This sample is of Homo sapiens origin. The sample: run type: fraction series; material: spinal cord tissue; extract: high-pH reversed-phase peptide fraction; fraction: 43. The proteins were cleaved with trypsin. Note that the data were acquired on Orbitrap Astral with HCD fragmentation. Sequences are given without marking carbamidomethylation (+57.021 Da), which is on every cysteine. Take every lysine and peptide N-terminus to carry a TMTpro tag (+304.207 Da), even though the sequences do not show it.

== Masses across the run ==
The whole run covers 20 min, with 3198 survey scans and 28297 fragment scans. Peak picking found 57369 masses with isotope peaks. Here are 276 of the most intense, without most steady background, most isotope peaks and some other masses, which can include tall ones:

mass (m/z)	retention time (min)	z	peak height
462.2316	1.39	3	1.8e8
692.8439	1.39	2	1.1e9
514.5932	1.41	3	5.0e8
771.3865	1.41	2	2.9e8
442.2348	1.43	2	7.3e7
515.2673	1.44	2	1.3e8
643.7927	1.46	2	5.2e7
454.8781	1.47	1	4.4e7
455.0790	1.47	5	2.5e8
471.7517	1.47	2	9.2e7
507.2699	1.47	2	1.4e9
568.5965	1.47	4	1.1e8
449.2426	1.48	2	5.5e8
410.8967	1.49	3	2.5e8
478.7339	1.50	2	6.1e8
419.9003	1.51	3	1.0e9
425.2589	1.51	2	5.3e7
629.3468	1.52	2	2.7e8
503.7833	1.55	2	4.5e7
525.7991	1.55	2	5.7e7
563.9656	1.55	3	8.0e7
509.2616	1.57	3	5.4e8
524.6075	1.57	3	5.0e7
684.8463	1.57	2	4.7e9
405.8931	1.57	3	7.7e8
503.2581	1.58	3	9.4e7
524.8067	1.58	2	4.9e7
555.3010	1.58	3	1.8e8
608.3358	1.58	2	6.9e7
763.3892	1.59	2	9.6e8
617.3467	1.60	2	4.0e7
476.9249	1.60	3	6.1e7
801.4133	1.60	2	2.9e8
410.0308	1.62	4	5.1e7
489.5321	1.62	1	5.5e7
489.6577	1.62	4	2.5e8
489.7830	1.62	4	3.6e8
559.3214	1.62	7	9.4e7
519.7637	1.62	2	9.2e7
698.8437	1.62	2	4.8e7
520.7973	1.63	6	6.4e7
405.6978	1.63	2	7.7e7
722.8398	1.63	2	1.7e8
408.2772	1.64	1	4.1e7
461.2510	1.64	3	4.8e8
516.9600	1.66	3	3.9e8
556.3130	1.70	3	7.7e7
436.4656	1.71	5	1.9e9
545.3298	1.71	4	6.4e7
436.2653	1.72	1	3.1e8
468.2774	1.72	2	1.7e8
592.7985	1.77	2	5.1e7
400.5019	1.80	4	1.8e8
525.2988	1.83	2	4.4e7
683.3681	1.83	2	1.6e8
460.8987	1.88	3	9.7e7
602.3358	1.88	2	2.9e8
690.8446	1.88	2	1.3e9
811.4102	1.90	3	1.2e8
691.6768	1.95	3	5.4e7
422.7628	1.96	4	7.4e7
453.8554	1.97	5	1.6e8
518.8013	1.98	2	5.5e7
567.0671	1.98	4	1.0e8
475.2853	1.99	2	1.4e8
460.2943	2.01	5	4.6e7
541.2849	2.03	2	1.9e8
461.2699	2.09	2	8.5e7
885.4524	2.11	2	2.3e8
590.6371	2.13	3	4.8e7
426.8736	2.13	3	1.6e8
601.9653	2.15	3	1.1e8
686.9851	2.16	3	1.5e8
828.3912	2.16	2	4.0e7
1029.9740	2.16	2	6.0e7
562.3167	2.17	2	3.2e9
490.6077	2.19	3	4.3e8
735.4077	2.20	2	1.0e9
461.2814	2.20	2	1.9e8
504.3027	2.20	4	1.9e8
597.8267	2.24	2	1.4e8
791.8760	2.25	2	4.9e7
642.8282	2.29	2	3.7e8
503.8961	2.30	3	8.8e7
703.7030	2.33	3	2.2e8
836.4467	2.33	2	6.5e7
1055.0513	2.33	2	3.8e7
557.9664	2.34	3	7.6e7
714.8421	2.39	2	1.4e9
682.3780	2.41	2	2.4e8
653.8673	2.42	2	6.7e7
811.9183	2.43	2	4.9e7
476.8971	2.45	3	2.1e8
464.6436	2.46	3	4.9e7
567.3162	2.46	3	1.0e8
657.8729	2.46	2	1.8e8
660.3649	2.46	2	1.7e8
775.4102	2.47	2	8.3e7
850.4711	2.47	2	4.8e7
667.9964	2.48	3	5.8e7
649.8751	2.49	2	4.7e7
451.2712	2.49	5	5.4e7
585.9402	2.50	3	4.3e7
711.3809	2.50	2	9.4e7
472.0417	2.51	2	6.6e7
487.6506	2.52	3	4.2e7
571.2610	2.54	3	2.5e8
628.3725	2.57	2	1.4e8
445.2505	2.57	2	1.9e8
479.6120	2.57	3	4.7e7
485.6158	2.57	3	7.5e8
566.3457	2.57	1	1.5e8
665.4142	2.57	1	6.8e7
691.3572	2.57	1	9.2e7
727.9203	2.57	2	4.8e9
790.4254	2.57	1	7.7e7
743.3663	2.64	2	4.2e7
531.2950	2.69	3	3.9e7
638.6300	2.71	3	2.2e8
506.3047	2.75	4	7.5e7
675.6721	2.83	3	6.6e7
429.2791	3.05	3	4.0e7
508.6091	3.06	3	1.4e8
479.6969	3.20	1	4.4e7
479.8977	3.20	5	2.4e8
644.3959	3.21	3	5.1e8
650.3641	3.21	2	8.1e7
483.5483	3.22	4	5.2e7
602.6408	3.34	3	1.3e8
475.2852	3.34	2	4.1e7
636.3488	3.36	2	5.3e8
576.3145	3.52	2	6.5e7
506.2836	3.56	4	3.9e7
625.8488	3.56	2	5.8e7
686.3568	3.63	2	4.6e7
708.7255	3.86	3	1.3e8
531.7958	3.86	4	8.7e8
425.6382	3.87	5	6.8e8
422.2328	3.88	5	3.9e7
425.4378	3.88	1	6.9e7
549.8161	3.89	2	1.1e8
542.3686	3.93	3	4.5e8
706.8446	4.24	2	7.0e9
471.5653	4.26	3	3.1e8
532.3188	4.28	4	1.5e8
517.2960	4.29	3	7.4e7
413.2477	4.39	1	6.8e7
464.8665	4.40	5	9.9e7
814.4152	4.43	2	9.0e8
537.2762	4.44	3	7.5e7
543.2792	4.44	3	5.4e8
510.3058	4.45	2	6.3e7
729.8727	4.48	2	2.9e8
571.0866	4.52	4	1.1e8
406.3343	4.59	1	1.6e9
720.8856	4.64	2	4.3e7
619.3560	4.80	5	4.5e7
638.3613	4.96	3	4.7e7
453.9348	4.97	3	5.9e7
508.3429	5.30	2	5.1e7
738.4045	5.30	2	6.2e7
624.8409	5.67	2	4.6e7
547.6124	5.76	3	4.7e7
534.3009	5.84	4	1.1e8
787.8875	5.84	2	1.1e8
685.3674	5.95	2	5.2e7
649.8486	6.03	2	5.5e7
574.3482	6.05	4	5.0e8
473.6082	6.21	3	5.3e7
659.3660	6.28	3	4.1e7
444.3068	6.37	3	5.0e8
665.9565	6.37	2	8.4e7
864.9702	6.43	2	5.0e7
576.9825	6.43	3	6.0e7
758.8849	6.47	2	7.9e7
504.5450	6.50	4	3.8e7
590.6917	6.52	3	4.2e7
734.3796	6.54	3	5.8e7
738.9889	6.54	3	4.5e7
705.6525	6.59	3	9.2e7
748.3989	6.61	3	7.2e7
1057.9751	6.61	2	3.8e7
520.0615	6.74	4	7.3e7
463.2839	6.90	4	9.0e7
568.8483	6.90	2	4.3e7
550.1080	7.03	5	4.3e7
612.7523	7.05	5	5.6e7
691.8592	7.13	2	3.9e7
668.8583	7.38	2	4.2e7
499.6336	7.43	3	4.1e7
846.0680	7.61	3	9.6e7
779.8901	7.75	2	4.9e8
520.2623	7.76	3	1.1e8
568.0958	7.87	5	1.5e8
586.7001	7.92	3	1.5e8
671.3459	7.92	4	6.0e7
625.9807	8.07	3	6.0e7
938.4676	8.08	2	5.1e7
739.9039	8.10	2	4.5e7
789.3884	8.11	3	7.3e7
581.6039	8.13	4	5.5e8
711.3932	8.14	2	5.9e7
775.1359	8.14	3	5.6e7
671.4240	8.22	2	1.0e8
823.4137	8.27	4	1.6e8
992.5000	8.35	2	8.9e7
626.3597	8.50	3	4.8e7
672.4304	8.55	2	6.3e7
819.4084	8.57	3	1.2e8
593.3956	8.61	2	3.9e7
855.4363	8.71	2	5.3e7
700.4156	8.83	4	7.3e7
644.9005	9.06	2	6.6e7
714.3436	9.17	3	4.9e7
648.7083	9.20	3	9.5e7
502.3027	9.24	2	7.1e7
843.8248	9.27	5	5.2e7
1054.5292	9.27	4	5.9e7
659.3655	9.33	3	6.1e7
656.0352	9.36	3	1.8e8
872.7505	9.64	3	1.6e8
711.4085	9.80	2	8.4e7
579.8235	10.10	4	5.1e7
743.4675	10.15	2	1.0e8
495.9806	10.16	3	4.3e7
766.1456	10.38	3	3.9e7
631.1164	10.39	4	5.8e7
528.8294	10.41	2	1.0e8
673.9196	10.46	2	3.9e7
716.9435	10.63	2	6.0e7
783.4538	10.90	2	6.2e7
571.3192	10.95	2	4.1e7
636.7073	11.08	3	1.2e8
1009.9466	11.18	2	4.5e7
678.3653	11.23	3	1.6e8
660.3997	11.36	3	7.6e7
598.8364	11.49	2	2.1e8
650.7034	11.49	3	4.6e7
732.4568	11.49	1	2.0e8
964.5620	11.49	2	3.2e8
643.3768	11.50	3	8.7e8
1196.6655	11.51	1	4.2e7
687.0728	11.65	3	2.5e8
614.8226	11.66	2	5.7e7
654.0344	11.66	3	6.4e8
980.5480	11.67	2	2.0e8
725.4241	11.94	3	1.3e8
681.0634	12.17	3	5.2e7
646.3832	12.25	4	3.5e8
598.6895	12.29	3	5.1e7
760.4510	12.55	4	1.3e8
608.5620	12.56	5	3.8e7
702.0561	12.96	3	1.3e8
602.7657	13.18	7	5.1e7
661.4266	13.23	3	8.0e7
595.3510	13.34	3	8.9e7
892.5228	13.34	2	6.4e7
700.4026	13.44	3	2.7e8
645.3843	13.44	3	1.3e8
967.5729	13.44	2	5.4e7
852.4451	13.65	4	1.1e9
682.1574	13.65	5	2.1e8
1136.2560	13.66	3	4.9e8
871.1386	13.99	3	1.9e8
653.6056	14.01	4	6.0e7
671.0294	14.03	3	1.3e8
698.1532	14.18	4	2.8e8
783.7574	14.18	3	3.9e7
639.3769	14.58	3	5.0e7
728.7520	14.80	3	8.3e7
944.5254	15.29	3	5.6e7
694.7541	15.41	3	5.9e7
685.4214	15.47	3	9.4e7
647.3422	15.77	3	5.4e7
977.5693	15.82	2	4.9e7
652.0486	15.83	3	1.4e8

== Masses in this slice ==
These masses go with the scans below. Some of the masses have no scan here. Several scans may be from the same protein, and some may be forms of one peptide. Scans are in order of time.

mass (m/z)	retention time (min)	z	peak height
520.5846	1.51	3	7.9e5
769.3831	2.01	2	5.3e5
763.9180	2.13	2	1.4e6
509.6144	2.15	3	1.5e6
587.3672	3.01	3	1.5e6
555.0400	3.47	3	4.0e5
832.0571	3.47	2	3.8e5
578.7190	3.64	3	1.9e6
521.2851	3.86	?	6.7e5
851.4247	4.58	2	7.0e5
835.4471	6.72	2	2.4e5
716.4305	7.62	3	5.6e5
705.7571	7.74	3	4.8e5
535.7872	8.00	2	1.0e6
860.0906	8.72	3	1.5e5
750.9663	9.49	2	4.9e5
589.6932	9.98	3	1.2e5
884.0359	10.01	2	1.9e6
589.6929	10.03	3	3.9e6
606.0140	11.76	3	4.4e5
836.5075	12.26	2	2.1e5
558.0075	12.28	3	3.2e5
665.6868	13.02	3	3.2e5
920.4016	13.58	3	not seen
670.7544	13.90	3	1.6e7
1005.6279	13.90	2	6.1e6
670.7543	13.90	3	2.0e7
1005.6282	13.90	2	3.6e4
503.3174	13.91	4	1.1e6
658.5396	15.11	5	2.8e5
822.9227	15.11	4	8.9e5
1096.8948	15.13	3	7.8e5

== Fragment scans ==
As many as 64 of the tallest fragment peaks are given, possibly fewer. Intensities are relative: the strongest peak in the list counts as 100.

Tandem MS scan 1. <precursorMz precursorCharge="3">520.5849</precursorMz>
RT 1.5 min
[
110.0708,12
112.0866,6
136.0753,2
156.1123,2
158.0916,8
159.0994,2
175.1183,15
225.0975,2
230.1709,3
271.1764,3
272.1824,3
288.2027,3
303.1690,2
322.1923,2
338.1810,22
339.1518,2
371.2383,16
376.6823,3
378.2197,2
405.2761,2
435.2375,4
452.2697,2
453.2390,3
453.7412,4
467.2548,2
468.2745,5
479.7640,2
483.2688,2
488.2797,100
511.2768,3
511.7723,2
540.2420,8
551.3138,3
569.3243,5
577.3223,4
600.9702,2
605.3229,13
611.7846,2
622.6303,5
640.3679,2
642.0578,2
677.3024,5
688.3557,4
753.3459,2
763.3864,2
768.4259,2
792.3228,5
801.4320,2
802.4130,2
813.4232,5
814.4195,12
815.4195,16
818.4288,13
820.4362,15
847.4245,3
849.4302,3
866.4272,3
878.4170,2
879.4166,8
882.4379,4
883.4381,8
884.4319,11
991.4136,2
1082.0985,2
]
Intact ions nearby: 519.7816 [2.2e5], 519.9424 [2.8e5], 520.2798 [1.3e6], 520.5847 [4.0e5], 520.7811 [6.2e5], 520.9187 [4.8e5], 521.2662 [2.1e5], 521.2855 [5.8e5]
Leading candidate: YTAQDHSDYR
Probability correct: 99%
Source protein: Rho guanine nucleotide exchange factor 9 (ARHGEF9, O43307)
Fragment matches: 175.1183 (y1+ +R), 338.1810 (y2+ +Y), 540.2420 (y4+ +SD), 677.3024 (y5+ +H), 339.1518 (y5++), 792.3228 (y6+ +D), 991.4136 (y8+ +AQ), 468.2745 (b1+ +Y), 569.3243 (b2+ +T), 640.3679 (b3+ +A), 768.4259 (b4+ +Q), 883.4381 (b5+ +D), 611.7846 (b8++ +HSD), 158.0916 (y1-NH3+), 551.3138 (b2-H2O+), 866.4272 (b5-NH3+), 110.0708 (H immonium), 112.0866 (R-NH3 immonium), 136.0753 (Y immonium)

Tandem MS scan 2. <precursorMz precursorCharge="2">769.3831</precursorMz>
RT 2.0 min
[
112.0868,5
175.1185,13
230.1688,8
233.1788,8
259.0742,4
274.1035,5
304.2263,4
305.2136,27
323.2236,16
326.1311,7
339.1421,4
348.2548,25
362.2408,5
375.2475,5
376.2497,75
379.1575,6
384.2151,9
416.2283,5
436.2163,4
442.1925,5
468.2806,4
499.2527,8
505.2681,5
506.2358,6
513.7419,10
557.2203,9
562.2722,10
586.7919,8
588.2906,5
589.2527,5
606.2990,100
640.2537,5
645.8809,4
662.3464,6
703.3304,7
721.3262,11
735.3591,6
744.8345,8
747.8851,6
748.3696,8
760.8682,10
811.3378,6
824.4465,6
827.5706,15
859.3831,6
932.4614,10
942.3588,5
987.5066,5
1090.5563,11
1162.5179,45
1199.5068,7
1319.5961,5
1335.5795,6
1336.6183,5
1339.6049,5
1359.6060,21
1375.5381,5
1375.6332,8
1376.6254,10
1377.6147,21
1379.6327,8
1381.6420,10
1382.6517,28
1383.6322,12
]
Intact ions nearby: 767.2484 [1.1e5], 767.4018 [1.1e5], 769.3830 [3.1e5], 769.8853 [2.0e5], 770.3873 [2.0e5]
Leading candidate: APNTEDTGLCR
Probability correct: 90%
Source protein: AP-5 complex subunit sigma-1 (AP5S1, Q9NUS5)
Fragment matches: 175.1185 (y1+ +R), 606.2990 (y5+), 721.3262 (y6+ +D), 1162.5179 (y10+), 376.2497 (b1+ +A), 932.4614 (b6+), 588.2906 (y5-H2O+), 348.2548 (a1+), 760.8682 (prec-NH3++), 274.1035 (internal DTG), 442.1925 (internal PNTE), 557.2203 (internal PNTED), 112.0868 (R-NH3 immonium), 305.2136 (cleaved tag)

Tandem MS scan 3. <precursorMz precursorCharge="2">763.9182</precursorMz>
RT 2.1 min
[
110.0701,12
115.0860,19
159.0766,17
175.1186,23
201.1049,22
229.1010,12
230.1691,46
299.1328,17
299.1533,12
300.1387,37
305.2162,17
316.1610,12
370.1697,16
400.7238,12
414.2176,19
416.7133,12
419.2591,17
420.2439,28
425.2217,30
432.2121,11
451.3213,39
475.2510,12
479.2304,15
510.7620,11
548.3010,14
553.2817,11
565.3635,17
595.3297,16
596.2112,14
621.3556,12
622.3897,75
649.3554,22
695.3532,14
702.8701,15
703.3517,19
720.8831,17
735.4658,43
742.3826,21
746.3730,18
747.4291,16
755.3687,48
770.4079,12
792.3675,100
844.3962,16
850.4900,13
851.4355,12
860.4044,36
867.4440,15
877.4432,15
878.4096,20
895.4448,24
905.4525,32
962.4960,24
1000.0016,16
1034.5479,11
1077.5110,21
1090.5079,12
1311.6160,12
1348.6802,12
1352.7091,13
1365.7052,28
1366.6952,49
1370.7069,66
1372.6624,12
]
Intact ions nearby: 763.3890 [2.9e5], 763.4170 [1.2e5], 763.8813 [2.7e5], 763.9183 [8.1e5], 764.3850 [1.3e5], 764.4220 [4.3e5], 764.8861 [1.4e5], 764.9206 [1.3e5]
Leading candidate: NEEDIGNK
Probability correct: 99%
Source protein: RUN and FYVE domain-containing protein 2 (RUFY2, Q8WXA3)
Fragment matches: 451.3213 (y1+ +K), 565.3635 (y2+ +N), 622.3897 (y3+ +G), 735.4658 (y4+ +I), 850.4900 (y5+ +D), 419.2591 (b1+ +N), 548.3010 (b2+ +E), 792.3675 (b4+ +ED), 905.4525 (b5+ +I), 962.4960 (y6-NH3+), 649.3554 (a3+), 305.2162 (cleaved tag)

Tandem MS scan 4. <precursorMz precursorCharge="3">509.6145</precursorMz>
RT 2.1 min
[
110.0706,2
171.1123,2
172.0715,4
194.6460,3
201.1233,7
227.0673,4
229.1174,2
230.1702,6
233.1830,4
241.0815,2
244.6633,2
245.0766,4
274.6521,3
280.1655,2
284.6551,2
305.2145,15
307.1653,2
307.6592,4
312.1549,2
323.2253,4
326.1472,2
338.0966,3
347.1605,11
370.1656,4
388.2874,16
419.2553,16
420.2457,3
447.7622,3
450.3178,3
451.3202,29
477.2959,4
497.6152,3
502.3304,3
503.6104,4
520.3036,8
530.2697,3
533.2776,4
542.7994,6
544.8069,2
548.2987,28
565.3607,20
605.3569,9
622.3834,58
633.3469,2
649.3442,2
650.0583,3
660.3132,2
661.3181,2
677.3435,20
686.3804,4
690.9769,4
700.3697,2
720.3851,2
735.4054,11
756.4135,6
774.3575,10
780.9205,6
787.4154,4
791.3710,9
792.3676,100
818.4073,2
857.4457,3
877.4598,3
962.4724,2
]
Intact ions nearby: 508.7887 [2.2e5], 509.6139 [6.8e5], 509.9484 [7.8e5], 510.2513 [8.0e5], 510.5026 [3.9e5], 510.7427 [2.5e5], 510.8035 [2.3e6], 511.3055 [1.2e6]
The same neutral mass as scan 3, in a different charge state and at about the same time. The peaks in common include scan 3's b1+, b2+, b4+, y1+, y2+ and y3+.
Leading candidate: NEEDIGNK
Probability correct: 99%
Source protein: RUN and FYVE domain-containing protein 2 (RUFY2, Q8WXA3)
Fragment matches: 451.3202 (y1+ +K), 565.3607 (y2+ +N), 622.3834 (y3+ +G), 419.2553 (b1+ +N), 548.2987 (b2+ +E), 677.3435 (b3+ +E), 792.3676 (b4+ +D), 962.4724 (b6+ +IG), 605.3569 (y3-NH3+), 660.3132 (b3-NH3+), 774.3575 (b4-H2O+), 520.3036 (a2+), 649.3442 (a3+), 503.6104 (prec-H2O+++), 171.1123 (internal IG), 172.0715 (internal GN), 201.1233 (internal DI-CO), 227.0673 (internal ED-H2O), 229.1174 (internal DI), 245.0766 (internal ED), 305.2145 (cleaved tag)

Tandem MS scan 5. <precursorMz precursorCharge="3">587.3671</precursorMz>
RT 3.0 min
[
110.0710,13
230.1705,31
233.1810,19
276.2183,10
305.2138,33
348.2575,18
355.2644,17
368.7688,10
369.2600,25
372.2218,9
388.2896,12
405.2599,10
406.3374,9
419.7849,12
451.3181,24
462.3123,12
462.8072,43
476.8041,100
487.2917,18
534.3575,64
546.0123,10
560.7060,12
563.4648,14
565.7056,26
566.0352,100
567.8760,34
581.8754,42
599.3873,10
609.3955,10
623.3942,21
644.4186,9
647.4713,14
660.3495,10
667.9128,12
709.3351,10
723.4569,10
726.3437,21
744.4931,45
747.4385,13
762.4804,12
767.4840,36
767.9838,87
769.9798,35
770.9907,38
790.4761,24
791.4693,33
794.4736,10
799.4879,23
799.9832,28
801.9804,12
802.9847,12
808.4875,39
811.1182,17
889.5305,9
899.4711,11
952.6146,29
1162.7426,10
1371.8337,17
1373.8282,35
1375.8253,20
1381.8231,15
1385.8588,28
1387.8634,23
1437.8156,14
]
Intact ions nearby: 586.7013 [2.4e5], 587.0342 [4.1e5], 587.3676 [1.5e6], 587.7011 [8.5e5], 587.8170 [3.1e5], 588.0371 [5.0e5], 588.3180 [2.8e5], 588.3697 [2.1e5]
Leading candidate: KTNPLM[Oxidation]K
Probability correct: 95%
Source protein: Cytochrome b (MT-CYB, P00156)
Fragment matches: 451.3181 (y1+ +K), 808.4875 (y4+ +PLM[Oxidation]), 369.2600 (b1++ +K), 419.7849 (b2++ +T), 952.6146 (b3+ +N), 476.8041 (b3++), 1162.7426 (b5+ +PL), 581.8754 (b5++), 534.3575 (y2-CH4SO+), 744.4931 (y4-CH4SO+), 790.4761 (y4-H2O+), 791.4693 (y4-NH3+), 566.0352 (prec-CH4SO+++), 305.2138 (cleaved tag)

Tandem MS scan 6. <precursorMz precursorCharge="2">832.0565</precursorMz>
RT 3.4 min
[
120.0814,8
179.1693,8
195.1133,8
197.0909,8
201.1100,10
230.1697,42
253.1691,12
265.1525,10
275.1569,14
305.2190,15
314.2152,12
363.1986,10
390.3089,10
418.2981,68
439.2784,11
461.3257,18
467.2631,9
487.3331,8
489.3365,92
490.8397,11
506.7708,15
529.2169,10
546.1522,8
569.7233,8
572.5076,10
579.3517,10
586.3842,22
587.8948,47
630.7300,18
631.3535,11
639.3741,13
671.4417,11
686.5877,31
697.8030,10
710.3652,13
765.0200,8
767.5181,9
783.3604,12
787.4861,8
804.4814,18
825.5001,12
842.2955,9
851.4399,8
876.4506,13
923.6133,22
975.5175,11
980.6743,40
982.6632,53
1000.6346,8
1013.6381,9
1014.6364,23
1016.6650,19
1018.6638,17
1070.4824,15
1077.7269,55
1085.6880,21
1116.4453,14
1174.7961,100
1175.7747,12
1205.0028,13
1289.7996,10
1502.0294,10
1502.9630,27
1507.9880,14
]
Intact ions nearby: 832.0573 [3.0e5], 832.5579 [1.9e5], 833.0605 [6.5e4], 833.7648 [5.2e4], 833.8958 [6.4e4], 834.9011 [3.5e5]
Leading candidate: LAPPPKK
Probability correct: 80%
Source protein: Astrocytic phosphoprotein PEA-15 (PEA15, Q15121), if the peptide is right
Fragment matches: 980.6743 (y3+ +PKK), 1077.7269 (y4+ +P), 1174.7961 (y5+ +P), 587.8948 (y5++), 418.2981 (b1+ +L), 489.3365 (b2+ +A), 586.3842 (b3+ +P), 390.3089 (a1+)

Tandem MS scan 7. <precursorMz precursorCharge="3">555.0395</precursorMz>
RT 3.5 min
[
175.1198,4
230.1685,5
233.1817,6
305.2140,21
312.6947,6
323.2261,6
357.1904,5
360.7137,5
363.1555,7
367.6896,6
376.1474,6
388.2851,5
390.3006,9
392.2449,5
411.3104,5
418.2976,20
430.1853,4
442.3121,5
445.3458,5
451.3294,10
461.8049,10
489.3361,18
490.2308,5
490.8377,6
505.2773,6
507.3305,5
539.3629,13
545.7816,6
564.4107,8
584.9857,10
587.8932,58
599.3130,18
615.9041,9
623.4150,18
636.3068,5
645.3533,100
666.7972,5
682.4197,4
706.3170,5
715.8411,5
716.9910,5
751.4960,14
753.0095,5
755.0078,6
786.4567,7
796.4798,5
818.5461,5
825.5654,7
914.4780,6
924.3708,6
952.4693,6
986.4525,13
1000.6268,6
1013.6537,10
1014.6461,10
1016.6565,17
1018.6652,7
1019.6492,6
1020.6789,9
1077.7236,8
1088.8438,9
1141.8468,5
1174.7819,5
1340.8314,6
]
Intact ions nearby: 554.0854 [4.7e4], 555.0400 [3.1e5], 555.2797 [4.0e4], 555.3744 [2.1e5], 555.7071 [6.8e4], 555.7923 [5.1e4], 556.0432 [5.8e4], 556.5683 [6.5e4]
Leading candidate: LAPPPKK
Probability correct: 98%
Source protein: Astrocytic phosphoprotein PEA-15 (PEA15, Q15121)
Fragment matches: 442.3121 (y2++ +KK), 490.8377 (y3++ +P), 1077.7236 (y4+ +P), 539.3629 (y4++), 1174.7819 (y5+ +P), 587.8932 (y5++), 623.4150 (y6++ +A), 418.2976 (b1+ +L), 489.3361 (b2+ +A), 390.3006 (a1+), 305.2140 (cleaved tag)

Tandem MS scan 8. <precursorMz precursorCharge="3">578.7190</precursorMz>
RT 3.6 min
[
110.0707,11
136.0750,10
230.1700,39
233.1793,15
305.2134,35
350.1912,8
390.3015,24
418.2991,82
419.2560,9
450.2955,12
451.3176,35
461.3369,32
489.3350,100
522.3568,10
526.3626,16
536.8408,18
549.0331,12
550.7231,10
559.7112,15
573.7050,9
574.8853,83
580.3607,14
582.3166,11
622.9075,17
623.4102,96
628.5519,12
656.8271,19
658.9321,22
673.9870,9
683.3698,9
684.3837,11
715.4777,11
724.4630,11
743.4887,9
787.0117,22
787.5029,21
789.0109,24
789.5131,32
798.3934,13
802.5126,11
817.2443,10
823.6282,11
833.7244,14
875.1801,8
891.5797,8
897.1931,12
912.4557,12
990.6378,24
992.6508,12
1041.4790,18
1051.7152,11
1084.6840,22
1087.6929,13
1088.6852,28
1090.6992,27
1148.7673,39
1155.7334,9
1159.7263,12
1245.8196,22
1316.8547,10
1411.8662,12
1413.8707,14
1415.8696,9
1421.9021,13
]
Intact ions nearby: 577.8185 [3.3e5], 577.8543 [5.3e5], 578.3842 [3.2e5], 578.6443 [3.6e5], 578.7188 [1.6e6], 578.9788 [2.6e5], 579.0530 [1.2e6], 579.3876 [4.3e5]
Compared with scan 7, this peptide measures about 71.04 Da heavier. Recurring here: that scan's b1+ and b2+. Shifted by that mass, divided by the ion's charge: that scan's y3++ to 526.3626 (y4++ here), y4+ to 1148.7673 (y5+ here), y4++ to 574.8853 (y5++ here), y5+ to 1245.8196 (y6+ here), y5++ to 623.4102 (y6++ here).
Leading candidate: LAPPPKKA
Probability correct: 99%
Source protein: Astrocytic phosphoprotein PEA-15 (PEA15, Q15121)
Fragment matches: 522.3568 (y2+ +KA), 1051.7152 (y4+ +PK), 526.3626 (y4++), 1148.7673 (y5+ +P), 574.8853 (y5++), 1245.8196 (y6+ +P), 623.4102 (y6++), 1316.8547 (y7+ +A), 658.9321 (y7++), 418.2991 (b1+ +L), 489.3350 (b2+ +A), 390.3015 (a1+), 461.3369 (a2+), 305.2134 (cleaved tag)

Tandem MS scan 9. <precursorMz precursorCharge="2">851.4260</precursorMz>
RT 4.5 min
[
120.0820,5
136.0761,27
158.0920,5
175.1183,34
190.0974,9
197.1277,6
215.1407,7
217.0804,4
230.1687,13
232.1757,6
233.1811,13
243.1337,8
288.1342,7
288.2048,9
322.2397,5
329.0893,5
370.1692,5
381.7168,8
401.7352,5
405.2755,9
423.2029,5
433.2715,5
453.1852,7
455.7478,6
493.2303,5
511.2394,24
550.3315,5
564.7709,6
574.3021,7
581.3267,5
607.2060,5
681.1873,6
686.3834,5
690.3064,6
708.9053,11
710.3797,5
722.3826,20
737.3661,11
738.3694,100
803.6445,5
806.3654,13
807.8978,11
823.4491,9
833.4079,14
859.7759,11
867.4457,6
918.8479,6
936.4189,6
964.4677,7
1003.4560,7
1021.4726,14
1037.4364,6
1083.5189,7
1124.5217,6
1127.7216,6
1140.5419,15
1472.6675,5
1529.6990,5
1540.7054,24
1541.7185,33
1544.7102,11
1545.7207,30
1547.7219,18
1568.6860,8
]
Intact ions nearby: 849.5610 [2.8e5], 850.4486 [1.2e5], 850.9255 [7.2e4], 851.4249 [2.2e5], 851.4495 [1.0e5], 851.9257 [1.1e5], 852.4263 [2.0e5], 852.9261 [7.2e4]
Leading candidate: QEGSEEGMYVLR
Probability correct: 99%
Source protein: Tyrosine-protein kinase JAK1 (JAK1, P23458)
Fragment matches: 175.1183 (y1+ +R), 288.2048 (y2+ +L), 550.3315 (y4+ +YV), 867.4457 (y7+ +EGM), 1083.5189 (y9+ +SE), 1140.5419 (y10+ +G), 433.2715 (b1+ +Q), 964.4677 (b6+), 1021.4726 (b7+ +G), 158.0920 (y1-NH3+), 1003.4560 (b7-H2O+), 405.2755 (a1+), 136.0761 (Y immonium)

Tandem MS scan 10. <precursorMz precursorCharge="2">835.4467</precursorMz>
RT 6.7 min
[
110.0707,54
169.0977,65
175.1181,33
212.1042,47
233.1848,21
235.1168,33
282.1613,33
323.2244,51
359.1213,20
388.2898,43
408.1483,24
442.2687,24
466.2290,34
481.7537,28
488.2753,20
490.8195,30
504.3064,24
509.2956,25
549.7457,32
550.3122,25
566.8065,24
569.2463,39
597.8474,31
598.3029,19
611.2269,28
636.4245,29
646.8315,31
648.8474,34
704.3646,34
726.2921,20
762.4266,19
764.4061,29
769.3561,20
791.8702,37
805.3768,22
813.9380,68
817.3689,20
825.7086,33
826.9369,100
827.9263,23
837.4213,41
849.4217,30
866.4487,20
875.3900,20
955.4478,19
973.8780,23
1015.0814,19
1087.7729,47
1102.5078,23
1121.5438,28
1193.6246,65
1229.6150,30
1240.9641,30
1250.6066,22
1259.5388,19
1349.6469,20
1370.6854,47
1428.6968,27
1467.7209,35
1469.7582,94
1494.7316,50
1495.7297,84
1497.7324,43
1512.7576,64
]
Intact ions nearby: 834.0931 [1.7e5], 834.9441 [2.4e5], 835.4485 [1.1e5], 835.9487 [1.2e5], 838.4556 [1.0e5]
Leading candidate: no reliable match

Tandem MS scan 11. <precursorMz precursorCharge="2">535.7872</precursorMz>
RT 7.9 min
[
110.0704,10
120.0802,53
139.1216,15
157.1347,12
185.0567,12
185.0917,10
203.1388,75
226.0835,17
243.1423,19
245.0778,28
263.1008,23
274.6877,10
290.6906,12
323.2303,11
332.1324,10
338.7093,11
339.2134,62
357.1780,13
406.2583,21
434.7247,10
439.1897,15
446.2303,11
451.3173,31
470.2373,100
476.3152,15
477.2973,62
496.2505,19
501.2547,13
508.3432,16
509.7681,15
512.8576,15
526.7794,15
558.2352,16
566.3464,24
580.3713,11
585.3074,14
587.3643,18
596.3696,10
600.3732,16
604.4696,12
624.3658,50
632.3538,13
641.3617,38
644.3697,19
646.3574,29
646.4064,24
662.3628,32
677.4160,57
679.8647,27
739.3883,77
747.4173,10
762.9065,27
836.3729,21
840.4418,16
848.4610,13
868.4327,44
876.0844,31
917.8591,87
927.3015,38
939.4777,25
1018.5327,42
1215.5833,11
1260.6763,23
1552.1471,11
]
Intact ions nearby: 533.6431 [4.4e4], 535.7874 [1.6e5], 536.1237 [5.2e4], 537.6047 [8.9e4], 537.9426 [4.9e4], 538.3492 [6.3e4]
Leading candidate: TAFDEAI
Probability correct: 98%
Source protein: 14-3-3 protein theta (YWHAQ, P27348) (or a close relative)
Fragment matches: 203.1388 (y2+ +AI), 406.2583 (b1+ +T), 477.2973 (b2+ +A), 624.3658 (b3+ +F), 739.3883 (b4+ +D), 868.4327 (b5+ +E), 939.4777 (b6+ +A), 596.3696 (a3+), 840.4418 (a5+), 526.7794 (prec-H2O++), 120.0802 (F immonium)

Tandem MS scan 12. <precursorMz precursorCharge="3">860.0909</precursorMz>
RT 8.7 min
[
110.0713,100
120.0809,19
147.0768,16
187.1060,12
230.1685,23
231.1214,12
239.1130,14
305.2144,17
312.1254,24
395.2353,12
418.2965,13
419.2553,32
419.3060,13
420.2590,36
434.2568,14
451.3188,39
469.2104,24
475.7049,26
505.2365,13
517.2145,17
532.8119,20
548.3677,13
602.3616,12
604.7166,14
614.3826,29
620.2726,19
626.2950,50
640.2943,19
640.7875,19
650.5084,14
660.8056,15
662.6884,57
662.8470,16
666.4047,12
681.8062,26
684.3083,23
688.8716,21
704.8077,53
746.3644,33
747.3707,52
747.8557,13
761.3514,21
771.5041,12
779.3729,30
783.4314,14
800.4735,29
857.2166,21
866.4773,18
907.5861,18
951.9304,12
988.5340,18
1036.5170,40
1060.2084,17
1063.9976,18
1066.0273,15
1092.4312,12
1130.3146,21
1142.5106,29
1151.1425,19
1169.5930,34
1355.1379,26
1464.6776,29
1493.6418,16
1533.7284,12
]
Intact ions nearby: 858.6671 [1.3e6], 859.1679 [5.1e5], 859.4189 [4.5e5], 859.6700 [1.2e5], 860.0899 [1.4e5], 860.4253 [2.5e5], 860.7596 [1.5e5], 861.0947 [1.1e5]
Leading candidate: EN[Deamidated]TEFTDHELQEWYK
Probability correct: 95%
Source protein: Hippocalcin-like protein 1 (HPCAL1, P37235)
Fragment matches: 451.3188 (y1+ +K), 614.3826 (y2+ +Y), 800.4735 (y3+ +W), 434.2568 (b1+ +E), 779.3729 (b4+ +N[Deamidated]TE), 1142.5106 (b7+ +FTD), 640.2943 (b8++ +H), 704.8077 (b9++ +E), 761.3514 (b10++ +L), 783.4314 (y3-NH3+), 1063.9976 (y14-H2O++), 110.0713 (H immonium), 120.0809 (F immonium), 305.2144 (cleaved tag)

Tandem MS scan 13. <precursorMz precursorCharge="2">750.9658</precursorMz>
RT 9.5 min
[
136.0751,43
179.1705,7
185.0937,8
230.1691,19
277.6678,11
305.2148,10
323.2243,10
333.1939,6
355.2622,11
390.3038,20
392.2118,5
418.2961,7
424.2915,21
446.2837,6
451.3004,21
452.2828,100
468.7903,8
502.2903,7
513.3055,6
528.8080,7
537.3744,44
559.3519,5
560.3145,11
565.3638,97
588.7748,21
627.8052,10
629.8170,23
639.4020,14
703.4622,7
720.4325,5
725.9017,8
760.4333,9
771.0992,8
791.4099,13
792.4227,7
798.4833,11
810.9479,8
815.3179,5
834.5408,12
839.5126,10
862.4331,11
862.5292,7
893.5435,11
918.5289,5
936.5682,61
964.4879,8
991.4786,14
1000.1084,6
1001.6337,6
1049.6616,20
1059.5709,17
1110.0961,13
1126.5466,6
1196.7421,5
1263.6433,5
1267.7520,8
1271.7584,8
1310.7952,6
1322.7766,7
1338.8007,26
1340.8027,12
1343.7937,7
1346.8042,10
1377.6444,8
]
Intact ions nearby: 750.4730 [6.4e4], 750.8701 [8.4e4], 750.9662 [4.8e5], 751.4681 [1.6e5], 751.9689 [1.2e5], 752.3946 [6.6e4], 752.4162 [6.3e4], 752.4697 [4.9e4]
Leading candidate: FLPSISTK
Probability correct: 40%
Source protein: Proenkephalin-B (PDYN, P01213), if the peptide is right
Fragment matches: 639.4020 (y3+ +STK), 839.5126 (y5+ +SI), 936.5682 (y6+ +P), 468.7903 (y6++), 1049.6616 (y7+ +L), 452.2828 (b1+ +F), 565.3638 (b2+ +L), 862.5292 (b5+ +PSI), 424.2915 (a1+), 537.3744 (a2+), 834.5408 (a5+), 185.0937 (internal PS), 305.2148 (cleaved tag)

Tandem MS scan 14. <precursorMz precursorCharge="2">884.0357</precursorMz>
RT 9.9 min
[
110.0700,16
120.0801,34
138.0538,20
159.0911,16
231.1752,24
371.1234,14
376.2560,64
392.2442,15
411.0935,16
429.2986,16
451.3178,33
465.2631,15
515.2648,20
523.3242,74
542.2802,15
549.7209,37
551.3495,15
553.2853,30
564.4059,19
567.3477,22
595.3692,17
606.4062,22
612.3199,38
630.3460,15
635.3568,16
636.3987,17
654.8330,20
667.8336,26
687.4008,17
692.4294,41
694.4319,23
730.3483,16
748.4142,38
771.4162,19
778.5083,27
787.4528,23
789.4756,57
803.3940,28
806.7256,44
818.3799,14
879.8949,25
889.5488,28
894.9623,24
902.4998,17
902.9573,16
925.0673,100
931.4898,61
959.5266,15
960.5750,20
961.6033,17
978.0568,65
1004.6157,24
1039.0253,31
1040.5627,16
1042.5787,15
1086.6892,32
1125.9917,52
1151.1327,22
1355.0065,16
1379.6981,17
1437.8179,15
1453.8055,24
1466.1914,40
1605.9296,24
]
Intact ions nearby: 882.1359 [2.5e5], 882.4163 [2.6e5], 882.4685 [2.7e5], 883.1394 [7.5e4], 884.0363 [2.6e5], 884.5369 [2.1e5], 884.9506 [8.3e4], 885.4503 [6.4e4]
Leading candidate: AFLGLTAPPGSK
Probability correct: 99%
Source protein: Adapter SH3BGRL (SH3BGRL, O75368)
Fragment matches: 451.3178 (y1+ +K), 595.3692 (y3+ +GS), 692.4294 (y4+ +P), 789.4756 (y5+ +P), 376.2560 (b1+ +A), 523.3242 (b2+ +F), 636.3987 (b3+ +L), 687.4008 (y11-H2O++), 889.5488 (b6-H2O+), 960.5750 (b7-H2O+), 120.0801 (F immonium)

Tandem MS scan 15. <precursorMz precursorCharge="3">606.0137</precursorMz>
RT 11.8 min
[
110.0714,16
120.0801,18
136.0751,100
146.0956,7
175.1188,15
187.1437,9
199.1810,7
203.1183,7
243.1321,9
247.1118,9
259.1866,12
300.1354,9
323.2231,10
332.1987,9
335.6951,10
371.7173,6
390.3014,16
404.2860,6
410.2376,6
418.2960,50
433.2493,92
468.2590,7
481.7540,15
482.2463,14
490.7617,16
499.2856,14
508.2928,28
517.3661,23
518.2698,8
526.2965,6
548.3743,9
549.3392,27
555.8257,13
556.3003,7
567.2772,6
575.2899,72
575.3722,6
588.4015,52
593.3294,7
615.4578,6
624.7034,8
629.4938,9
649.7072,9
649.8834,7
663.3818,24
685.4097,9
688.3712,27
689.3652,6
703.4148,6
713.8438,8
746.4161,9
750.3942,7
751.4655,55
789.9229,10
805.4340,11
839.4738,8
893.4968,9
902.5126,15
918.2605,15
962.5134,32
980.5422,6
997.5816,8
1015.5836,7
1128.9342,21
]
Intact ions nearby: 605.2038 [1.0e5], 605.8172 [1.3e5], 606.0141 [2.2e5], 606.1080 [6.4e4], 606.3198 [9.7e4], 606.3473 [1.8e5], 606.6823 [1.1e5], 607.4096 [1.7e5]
Leading candidate: LVAYYTLIGASGQR
Probability correct: 99%
Source protein: Complement C3 (C3, P01024)
Fragment matches: 175.1188 (y1+ +R), 518.2698 (y5+), 575.2899 (y6+ +G), 688.3712 (y7+ +I), 902.5126 (y9+ +TL), 418.2960 (b1+ +L), 517.3661 (b2+ +V), 588.4015 (b3+ +A), 751.4655 (b4+ +Y), 1015.5836 (b6+ +YT), 997.5816 (b6-H2O+), 390.3014 (a1+), 136.0751 (Y immonium)

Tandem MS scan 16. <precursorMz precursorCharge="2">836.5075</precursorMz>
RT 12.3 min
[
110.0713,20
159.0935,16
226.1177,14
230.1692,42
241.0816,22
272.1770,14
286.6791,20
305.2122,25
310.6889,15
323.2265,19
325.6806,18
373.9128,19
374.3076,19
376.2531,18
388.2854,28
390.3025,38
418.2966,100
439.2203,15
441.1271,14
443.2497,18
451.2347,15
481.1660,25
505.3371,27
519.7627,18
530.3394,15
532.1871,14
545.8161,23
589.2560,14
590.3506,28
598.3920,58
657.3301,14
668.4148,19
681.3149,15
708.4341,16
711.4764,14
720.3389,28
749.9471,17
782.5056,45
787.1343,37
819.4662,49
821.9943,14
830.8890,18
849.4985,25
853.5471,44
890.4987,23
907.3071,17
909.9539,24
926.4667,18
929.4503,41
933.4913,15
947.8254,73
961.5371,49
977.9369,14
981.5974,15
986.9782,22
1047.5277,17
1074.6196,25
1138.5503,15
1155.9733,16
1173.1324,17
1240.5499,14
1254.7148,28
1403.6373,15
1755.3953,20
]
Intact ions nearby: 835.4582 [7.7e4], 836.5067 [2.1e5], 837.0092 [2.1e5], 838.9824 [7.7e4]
Leading candidate: ISWQAAIFK
Probability correct: 99%
Source protein: Phosphatidylinositol 4-kinase alpha (PI4KA, P42356) (or a close relative)
Fragment matches: 598.3920 (y2+ +FK), 711.4764 (y3+ +I), 782.5056 (y4+ +A), 853.5471 (y5+ +A), 981.5974 (y6+ +Q), 1254.7148 (y8+ +SW), 418.2966 (b1+ +I), 505.3371 (b2+ +S), 819.4662 (b4+ +WQ), 890.4987 (b5+ +A), 961.5371 (b6+ +A), 1074.6196 (b7+ +I), 390.3025 (a1+), 159.0935 (W immonium), 305.2122 (cleaved tag)

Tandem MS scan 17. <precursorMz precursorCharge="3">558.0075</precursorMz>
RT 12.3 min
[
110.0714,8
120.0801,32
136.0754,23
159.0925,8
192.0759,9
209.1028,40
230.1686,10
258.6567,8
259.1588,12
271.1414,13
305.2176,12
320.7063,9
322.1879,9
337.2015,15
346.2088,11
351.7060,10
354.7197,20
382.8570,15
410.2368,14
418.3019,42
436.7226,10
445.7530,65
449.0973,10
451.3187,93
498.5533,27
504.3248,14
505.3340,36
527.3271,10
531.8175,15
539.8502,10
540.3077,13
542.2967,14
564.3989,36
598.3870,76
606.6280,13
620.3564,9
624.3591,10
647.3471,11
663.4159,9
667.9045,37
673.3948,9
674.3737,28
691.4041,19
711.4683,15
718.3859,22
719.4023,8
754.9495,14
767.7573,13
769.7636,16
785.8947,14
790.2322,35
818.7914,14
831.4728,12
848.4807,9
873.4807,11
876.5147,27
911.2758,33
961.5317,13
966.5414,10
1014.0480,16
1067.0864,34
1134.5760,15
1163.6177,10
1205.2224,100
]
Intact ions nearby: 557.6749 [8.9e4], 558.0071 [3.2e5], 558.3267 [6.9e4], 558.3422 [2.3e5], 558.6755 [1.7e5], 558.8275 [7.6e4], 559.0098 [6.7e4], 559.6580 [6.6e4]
Same neutral mass as scan 16, in a different charge state and at about the same time. Shared peaks include that scan's b1+, b2+, b6+, y2+ and y3+.
Leading candidate: ISWQAAIFK
Probability correct: 99%
Source protein: Phosphatidylinositol 4-kinase alpha (PI4KA, P42356) (or a close relative)
Fragment matches: 451.3187 (y1+ +K), 598.3870 (y2+ +F), 711.4683 (y3+ +I), 418.3019 (b1+ +I), 505.3340 (b2+ +S), 691.4041 (b3+ +W), 961.5317 (b6+ +QAA), 673.3948 (b3-H2O+), 873.4807 (b5-NH3+), 663.4159 (a3+), 271.1414 (internal QAA), 120.0801 (F immonium), 159.0925 (W immonium)

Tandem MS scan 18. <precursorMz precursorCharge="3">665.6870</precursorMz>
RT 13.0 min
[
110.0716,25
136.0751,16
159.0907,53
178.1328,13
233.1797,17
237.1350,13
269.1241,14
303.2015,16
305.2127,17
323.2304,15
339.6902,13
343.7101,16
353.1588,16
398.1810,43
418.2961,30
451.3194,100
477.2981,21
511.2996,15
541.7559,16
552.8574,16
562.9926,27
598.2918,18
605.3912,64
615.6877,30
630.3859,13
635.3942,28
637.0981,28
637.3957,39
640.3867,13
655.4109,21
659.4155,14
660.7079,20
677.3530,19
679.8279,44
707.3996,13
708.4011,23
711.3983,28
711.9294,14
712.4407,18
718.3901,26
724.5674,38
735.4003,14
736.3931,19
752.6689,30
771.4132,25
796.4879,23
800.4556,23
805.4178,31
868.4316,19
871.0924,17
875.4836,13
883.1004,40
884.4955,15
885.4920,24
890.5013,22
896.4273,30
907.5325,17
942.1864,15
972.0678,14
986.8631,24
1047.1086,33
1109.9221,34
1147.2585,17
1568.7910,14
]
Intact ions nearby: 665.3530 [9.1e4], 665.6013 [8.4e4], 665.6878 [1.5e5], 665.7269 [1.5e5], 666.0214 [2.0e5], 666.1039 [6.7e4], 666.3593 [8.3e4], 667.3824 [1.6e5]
Leading candidate: LCASCWIYWK
Probability correct: 99%
Source protein: Metastasis-associated protein MTA2 (MTA2, O94776)
Fragment matches: 451.3194 (y1+ +K), 637.3957 (y2+ +W), 800.4556 (y3+ +Y), 418.2961 (b1+ +L), 736.3931 (b4+ +CAS), 896.4273 (b5+ +C), 718.3901 (b4-H2O+), 708.4011 (a4+), 868.4316 (a5+), 136.0751 (Y immonium), 159.0907 (W immonium), 305.2127 (cleaved tag)

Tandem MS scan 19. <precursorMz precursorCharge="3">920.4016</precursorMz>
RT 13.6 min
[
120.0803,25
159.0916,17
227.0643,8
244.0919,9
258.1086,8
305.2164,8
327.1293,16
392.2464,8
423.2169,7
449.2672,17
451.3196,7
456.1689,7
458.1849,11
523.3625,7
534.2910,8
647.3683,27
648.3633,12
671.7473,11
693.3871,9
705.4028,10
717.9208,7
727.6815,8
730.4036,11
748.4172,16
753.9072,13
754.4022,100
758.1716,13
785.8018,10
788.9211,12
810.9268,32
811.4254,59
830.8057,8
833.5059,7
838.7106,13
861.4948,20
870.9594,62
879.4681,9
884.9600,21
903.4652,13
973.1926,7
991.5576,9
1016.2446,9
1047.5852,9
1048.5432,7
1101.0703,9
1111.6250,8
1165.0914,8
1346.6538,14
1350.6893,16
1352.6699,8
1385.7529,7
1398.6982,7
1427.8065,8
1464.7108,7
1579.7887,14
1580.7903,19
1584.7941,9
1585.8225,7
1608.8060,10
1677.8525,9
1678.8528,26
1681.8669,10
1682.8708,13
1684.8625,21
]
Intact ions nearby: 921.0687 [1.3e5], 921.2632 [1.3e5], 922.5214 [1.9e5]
Leading candidate: DNLTLWTSDSAGEECDAAEGAEN
Probability correct: 90%
Source protein: 14-3-3 protein theta (YWHAQ, P27348)
Fragment matches: 534.2910 (b2+ +DN), 647.3683 (b3+ +L), 748.4172 (b4+ +T), 861.4948 (b5+ +L), 1047.5852 (b6+ +W), 1350.6893 (b9+ +TSD), 244.0919 (y2-H2O+), 730.4036 (b4-H2O+), 392.2464 (a1+), 833.5059 (a5+), 159.0916 (W immonium), 305.2164 (cleaved tag)

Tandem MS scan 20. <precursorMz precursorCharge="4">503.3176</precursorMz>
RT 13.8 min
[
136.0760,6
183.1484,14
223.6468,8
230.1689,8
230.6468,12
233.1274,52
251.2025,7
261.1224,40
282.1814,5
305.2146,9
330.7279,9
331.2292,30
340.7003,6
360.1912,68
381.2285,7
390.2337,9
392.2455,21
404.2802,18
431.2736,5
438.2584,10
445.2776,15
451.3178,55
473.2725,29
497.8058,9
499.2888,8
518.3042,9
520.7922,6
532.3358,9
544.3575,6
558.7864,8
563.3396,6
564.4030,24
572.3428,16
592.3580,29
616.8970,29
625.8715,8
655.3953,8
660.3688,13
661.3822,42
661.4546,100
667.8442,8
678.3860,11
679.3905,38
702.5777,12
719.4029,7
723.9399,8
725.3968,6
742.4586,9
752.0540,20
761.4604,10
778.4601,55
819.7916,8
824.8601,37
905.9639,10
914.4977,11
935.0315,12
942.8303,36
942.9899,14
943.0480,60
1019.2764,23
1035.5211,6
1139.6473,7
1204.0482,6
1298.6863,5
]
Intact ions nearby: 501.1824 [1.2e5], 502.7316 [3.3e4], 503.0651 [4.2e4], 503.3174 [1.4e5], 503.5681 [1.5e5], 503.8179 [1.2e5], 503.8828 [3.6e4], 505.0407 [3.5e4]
Leading candidate: SSLSVPYVIVPLK
Probability correct: 99%
Source protein: Complement C3 (C3, P01024)
Fragment matches: 451.3178 (y1+ +K), 564.4030 (y2+ +L), 661.4546 (y3+ +P), 331.2292 (y3++), 616.8970 (y8++), 392.2455 (b1+ +S), 592.3580 (b3+ +SL), 679.3905 (b4+ +S), 778.4601 (b5+ +V), 661.3822 (b4-H2O+), 360.1912 (internal VPY), 473.2725 (internal PYVI), 572.3428 (internal PYVIV), 136.0760 (Y immonium), 305.2146 (cleaved tag)

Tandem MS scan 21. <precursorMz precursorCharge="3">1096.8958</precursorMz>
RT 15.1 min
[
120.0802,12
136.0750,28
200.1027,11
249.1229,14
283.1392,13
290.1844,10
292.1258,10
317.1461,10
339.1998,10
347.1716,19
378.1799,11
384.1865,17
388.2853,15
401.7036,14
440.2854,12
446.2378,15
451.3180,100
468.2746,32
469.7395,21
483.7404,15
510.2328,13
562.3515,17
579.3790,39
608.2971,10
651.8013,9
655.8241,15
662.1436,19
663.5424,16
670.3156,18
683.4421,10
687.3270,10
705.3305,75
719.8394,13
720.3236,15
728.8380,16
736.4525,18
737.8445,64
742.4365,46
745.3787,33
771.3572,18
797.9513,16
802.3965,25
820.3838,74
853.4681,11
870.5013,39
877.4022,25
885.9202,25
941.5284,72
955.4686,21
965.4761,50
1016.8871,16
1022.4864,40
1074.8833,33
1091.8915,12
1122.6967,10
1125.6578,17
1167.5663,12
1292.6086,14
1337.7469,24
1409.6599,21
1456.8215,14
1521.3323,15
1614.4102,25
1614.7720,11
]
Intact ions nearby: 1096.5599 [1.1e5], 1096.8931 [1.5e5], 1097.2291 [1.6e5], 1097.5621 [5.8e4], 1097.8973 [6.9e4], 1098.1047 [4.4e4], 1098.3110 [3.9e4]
Leading candidate: YYGGGYGSTQATFMVFQALAQYQK at M+1
Probability correct: 99%
Source protein: Complement C3 (C3, P01024)
Fragment matches: 451.3180 (y1+ +K), 579.3790 (y2+ +Q), 742.4365 (y3+ +Y), 870.5013 (y4+ +Q), 941.5284 (y5+ +A), 1125.6578 (y7+ +AL), 468.2746 (b1+ +Y), 745.3787 (b4+ +YGG), 802.3965 (b5+ +G), 965.4761 (b6+ +Y), 1022.4864 (b7+ +G), 1409.6599 (b11+), 562.3515 (y2-NH3+), 853.4681 (y4-NH3+), 440.2854 (a1+), 317.1461 (internal STQ), 347.1716 (internal FQA), 378.1799 (internal FMV), 446.2378 (internal VFQA), 120.0802 (F immonium), 136.0750 (Y immonium)

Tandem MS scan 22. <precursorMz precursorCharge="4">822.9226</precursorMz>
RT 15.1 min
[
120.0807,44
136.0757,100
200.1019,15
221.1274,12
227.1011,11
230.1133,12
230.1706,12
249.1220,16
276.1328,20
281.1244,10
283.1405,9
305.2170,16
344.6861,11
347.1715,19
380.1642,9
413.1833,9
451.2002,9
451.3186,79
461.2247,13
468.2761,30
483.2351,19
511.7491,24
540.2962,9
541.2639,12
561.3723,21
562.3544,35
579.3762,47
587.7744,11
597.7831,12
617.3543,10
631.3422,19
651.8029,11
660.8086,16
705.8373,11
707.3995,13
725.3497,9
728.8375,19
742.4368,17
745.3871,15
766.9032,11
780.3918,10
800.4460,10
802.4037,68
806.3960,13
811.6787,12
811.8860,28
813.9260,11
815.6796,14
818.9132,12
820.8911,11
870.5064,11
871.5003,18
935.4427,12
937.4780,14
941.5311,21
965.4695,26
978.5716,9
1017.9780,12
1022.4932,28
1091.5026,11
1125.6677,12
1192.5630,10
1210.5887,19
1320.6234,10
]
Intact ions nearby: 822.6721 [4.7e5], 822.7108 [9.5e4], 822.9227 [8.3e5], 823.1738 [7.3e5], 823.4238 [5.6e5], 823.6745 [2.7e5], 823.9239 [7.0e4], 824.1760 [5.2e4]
Leading candidate: YYGGGYGSTQATFMVFQALAQYQK at M+1
Probability correct: 99%
Source protein: Complement C3 (C3, P01024)
Fragment matches: 451.3186 (y1+ +K), 579.3762 (y2+ +Q), 742.4368 (y3+ +Y), 870.5064 (y4+ +Q), 941.5311 (y5+ +A), 1125.6677 (y7+ +AL), 468.2761 (b1+ +Y), 631.3422 (b2+ +Y), 745.3871 (b4+ +GG), 802.4037 (b5+ +G), 965.4695 (b6+ +Y), 1022.4932 (b7+ +G), 1210.5887 (b9+ +ST), 561.3723 (y2-H2O+), 562.3544 (y2-NH3+), 1091.5026 (b8-H2O+), 1192.5630 (b9-H2O+), 1320.6234 (b10-H2O+), 937.4780 (a6+), 200.1019 (internal QA), 221.1274 (internal TF-CO), 230.1133 (internal TQ), 249.1220 (internal TF), 276.1328 (internal FQ), 347.1715 (internal FQA), 380.1642 (internal TFM), 451.2002 (internal ATFM), 120.0807 (F immonium), 136.0757 (Y immonium), 305.2170 (cleaved tag)

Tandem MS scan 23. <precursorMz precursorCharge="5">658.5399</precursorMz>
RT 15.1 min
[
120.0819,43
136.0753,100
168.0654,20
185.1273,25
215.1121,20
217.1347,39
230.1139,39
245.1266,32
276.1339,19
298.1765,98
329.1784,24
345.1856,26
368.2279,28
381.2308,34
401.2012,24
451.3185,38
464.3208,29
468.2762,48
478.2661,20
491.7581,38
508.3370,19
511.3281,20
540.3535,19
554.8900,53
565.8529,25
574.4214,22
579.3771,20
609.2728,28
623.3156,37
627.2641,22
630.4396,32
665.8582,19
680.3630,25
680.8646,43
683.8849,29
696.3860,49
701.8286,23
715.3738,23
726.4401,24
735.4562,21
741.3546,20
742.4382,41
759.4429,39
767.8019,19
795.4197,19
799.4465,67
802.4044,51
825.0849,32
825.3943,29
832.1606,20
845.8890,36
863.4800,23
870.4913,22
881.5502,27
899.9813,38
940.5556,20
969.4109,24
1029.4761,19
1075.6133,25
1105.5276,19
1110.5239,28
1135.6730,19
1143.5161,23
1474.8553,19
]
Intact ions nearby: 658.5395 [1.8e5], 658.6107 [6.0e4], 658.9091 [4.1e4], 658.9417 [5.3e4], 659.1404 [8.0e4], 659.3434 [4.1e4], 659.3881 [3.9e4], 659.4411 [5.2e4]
Leading candidate: YYGGGYGSTQATFMVFQALAQYQK at M+1
Probability correct: 90%
Source protein: Complement C3 (C3, P01024)
Fragment matches: 451.3185 (y1+ +K), 579.3771 (y2+ +Q), 742.4382 (y3+ +Y), 870.4913 (y4+ +Q), 468.2762 (b1+ +Y), 802.4044 (b5+), 120.0819 (F immonium), 136.0753 (Y immonium)

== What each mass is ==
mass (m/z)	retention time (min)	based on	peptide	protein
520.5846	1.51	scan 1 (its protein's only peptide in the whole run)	YTAQDHSDYR	ARHGEF9 (rests on one peptide)
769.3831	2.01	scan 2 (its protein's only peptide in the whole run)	APNTEDTGLCR	AP5S1 (rests on one peptide)
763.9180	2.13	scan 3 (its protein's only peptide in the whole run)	NEEDIGNK	RUFY2 (rests on one peptide)
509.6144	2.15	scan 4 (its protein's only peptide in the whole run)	NEEDIGNK	RUFY2 (rests on one peptide)
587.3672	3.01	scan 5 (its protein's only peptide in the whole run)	KTNPLM[Oxidation]K	MT-CYB (rests on one peptide)
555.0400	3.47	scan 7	LAPPPKK	PEA15
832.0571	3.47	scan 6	LAPPPKK (uncertain)	PEA15, if the peptide is right
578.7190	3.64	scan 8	LAPPPKKA	PEA15
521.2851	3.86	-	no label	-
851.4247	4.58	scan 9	QEGSEEGMYVLR	JAK1
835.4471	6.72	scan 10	no label	-
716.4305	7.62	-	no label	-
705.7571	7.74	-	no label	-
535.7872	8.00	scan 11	TAFDEAI	YWHAQ (or a close relative)
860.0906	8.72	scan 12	EN[Deamidated]TEFTDHELQEWYK	HPCAL1
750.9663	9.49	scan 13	FLPSISTK (only a guess)	PDYN, if the peptide is right
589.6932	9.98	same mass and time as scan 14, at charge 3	AFLGLTAPPGSK	SH3BGRL
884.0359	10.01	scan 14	AFLGLTAPPGSK	SH3BGRL
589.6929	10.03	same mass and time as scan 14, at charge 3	AFLGLTAPPGSK	SH3BGRL
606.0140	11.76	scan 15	LVAYYTLIGASGQR	C3
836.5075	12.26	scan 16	ISWQAAIFK	PI4KA (or a close relative)
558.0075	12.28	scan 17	ISWQAAIFK	PI4KA (or a close relative)
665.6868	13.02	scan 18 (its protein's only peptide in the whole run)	LCASCWIYWK	MTA2 (rests on one peptide)
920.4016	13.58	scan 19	DNLTLWTSDSAGEECDAAEGAEN	YWHAQ
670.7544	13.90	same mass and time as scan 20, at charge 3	SSLSVPYVIVPLK	C3
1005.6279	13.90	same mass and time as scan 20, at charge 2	SSLSVPYVIVPLK	C3
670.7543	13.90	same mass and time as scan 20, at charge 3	SSLSVPYVIVPLK	C3
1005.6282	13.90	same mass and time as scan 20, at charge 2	SSLSVPYVIVPLK	C3
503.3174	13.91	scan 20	SSLSVPYVIVPLK	C3
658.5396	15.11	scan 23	YYGGGYGSTQATFMVFQALAQYQK at M+1	C3
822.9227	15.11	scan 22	YYGGGYGSTQATFMVFQALAQYQK at M+1	C3
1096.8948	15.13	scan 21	YYGGGYGSTQATFMVFQALAQYQK at M+1	C3

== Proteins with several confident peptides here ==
- Scans 7 and 8: 2 peptides of Astrocytic phosphoprotein PEA-15 (PEA15, Q15121). These scans cover residues 123-130 of its 130 residues. Scan 6 may belong here too.
- Scans 11 and 19: 2 peptides of 14-3-3 protein theta (YWHAQ, P27348). These scans cover residues 194-200 and 223-245 of its 245 residues. 1 of the peptides could also come from a close relative.
- Scans 15, 20, 21, 22 and 23: 3 peptides of Complement C3 (C3, P01024). These scans cover residues 531-544, 892-904 and 1261-1284 of its 1663 residues.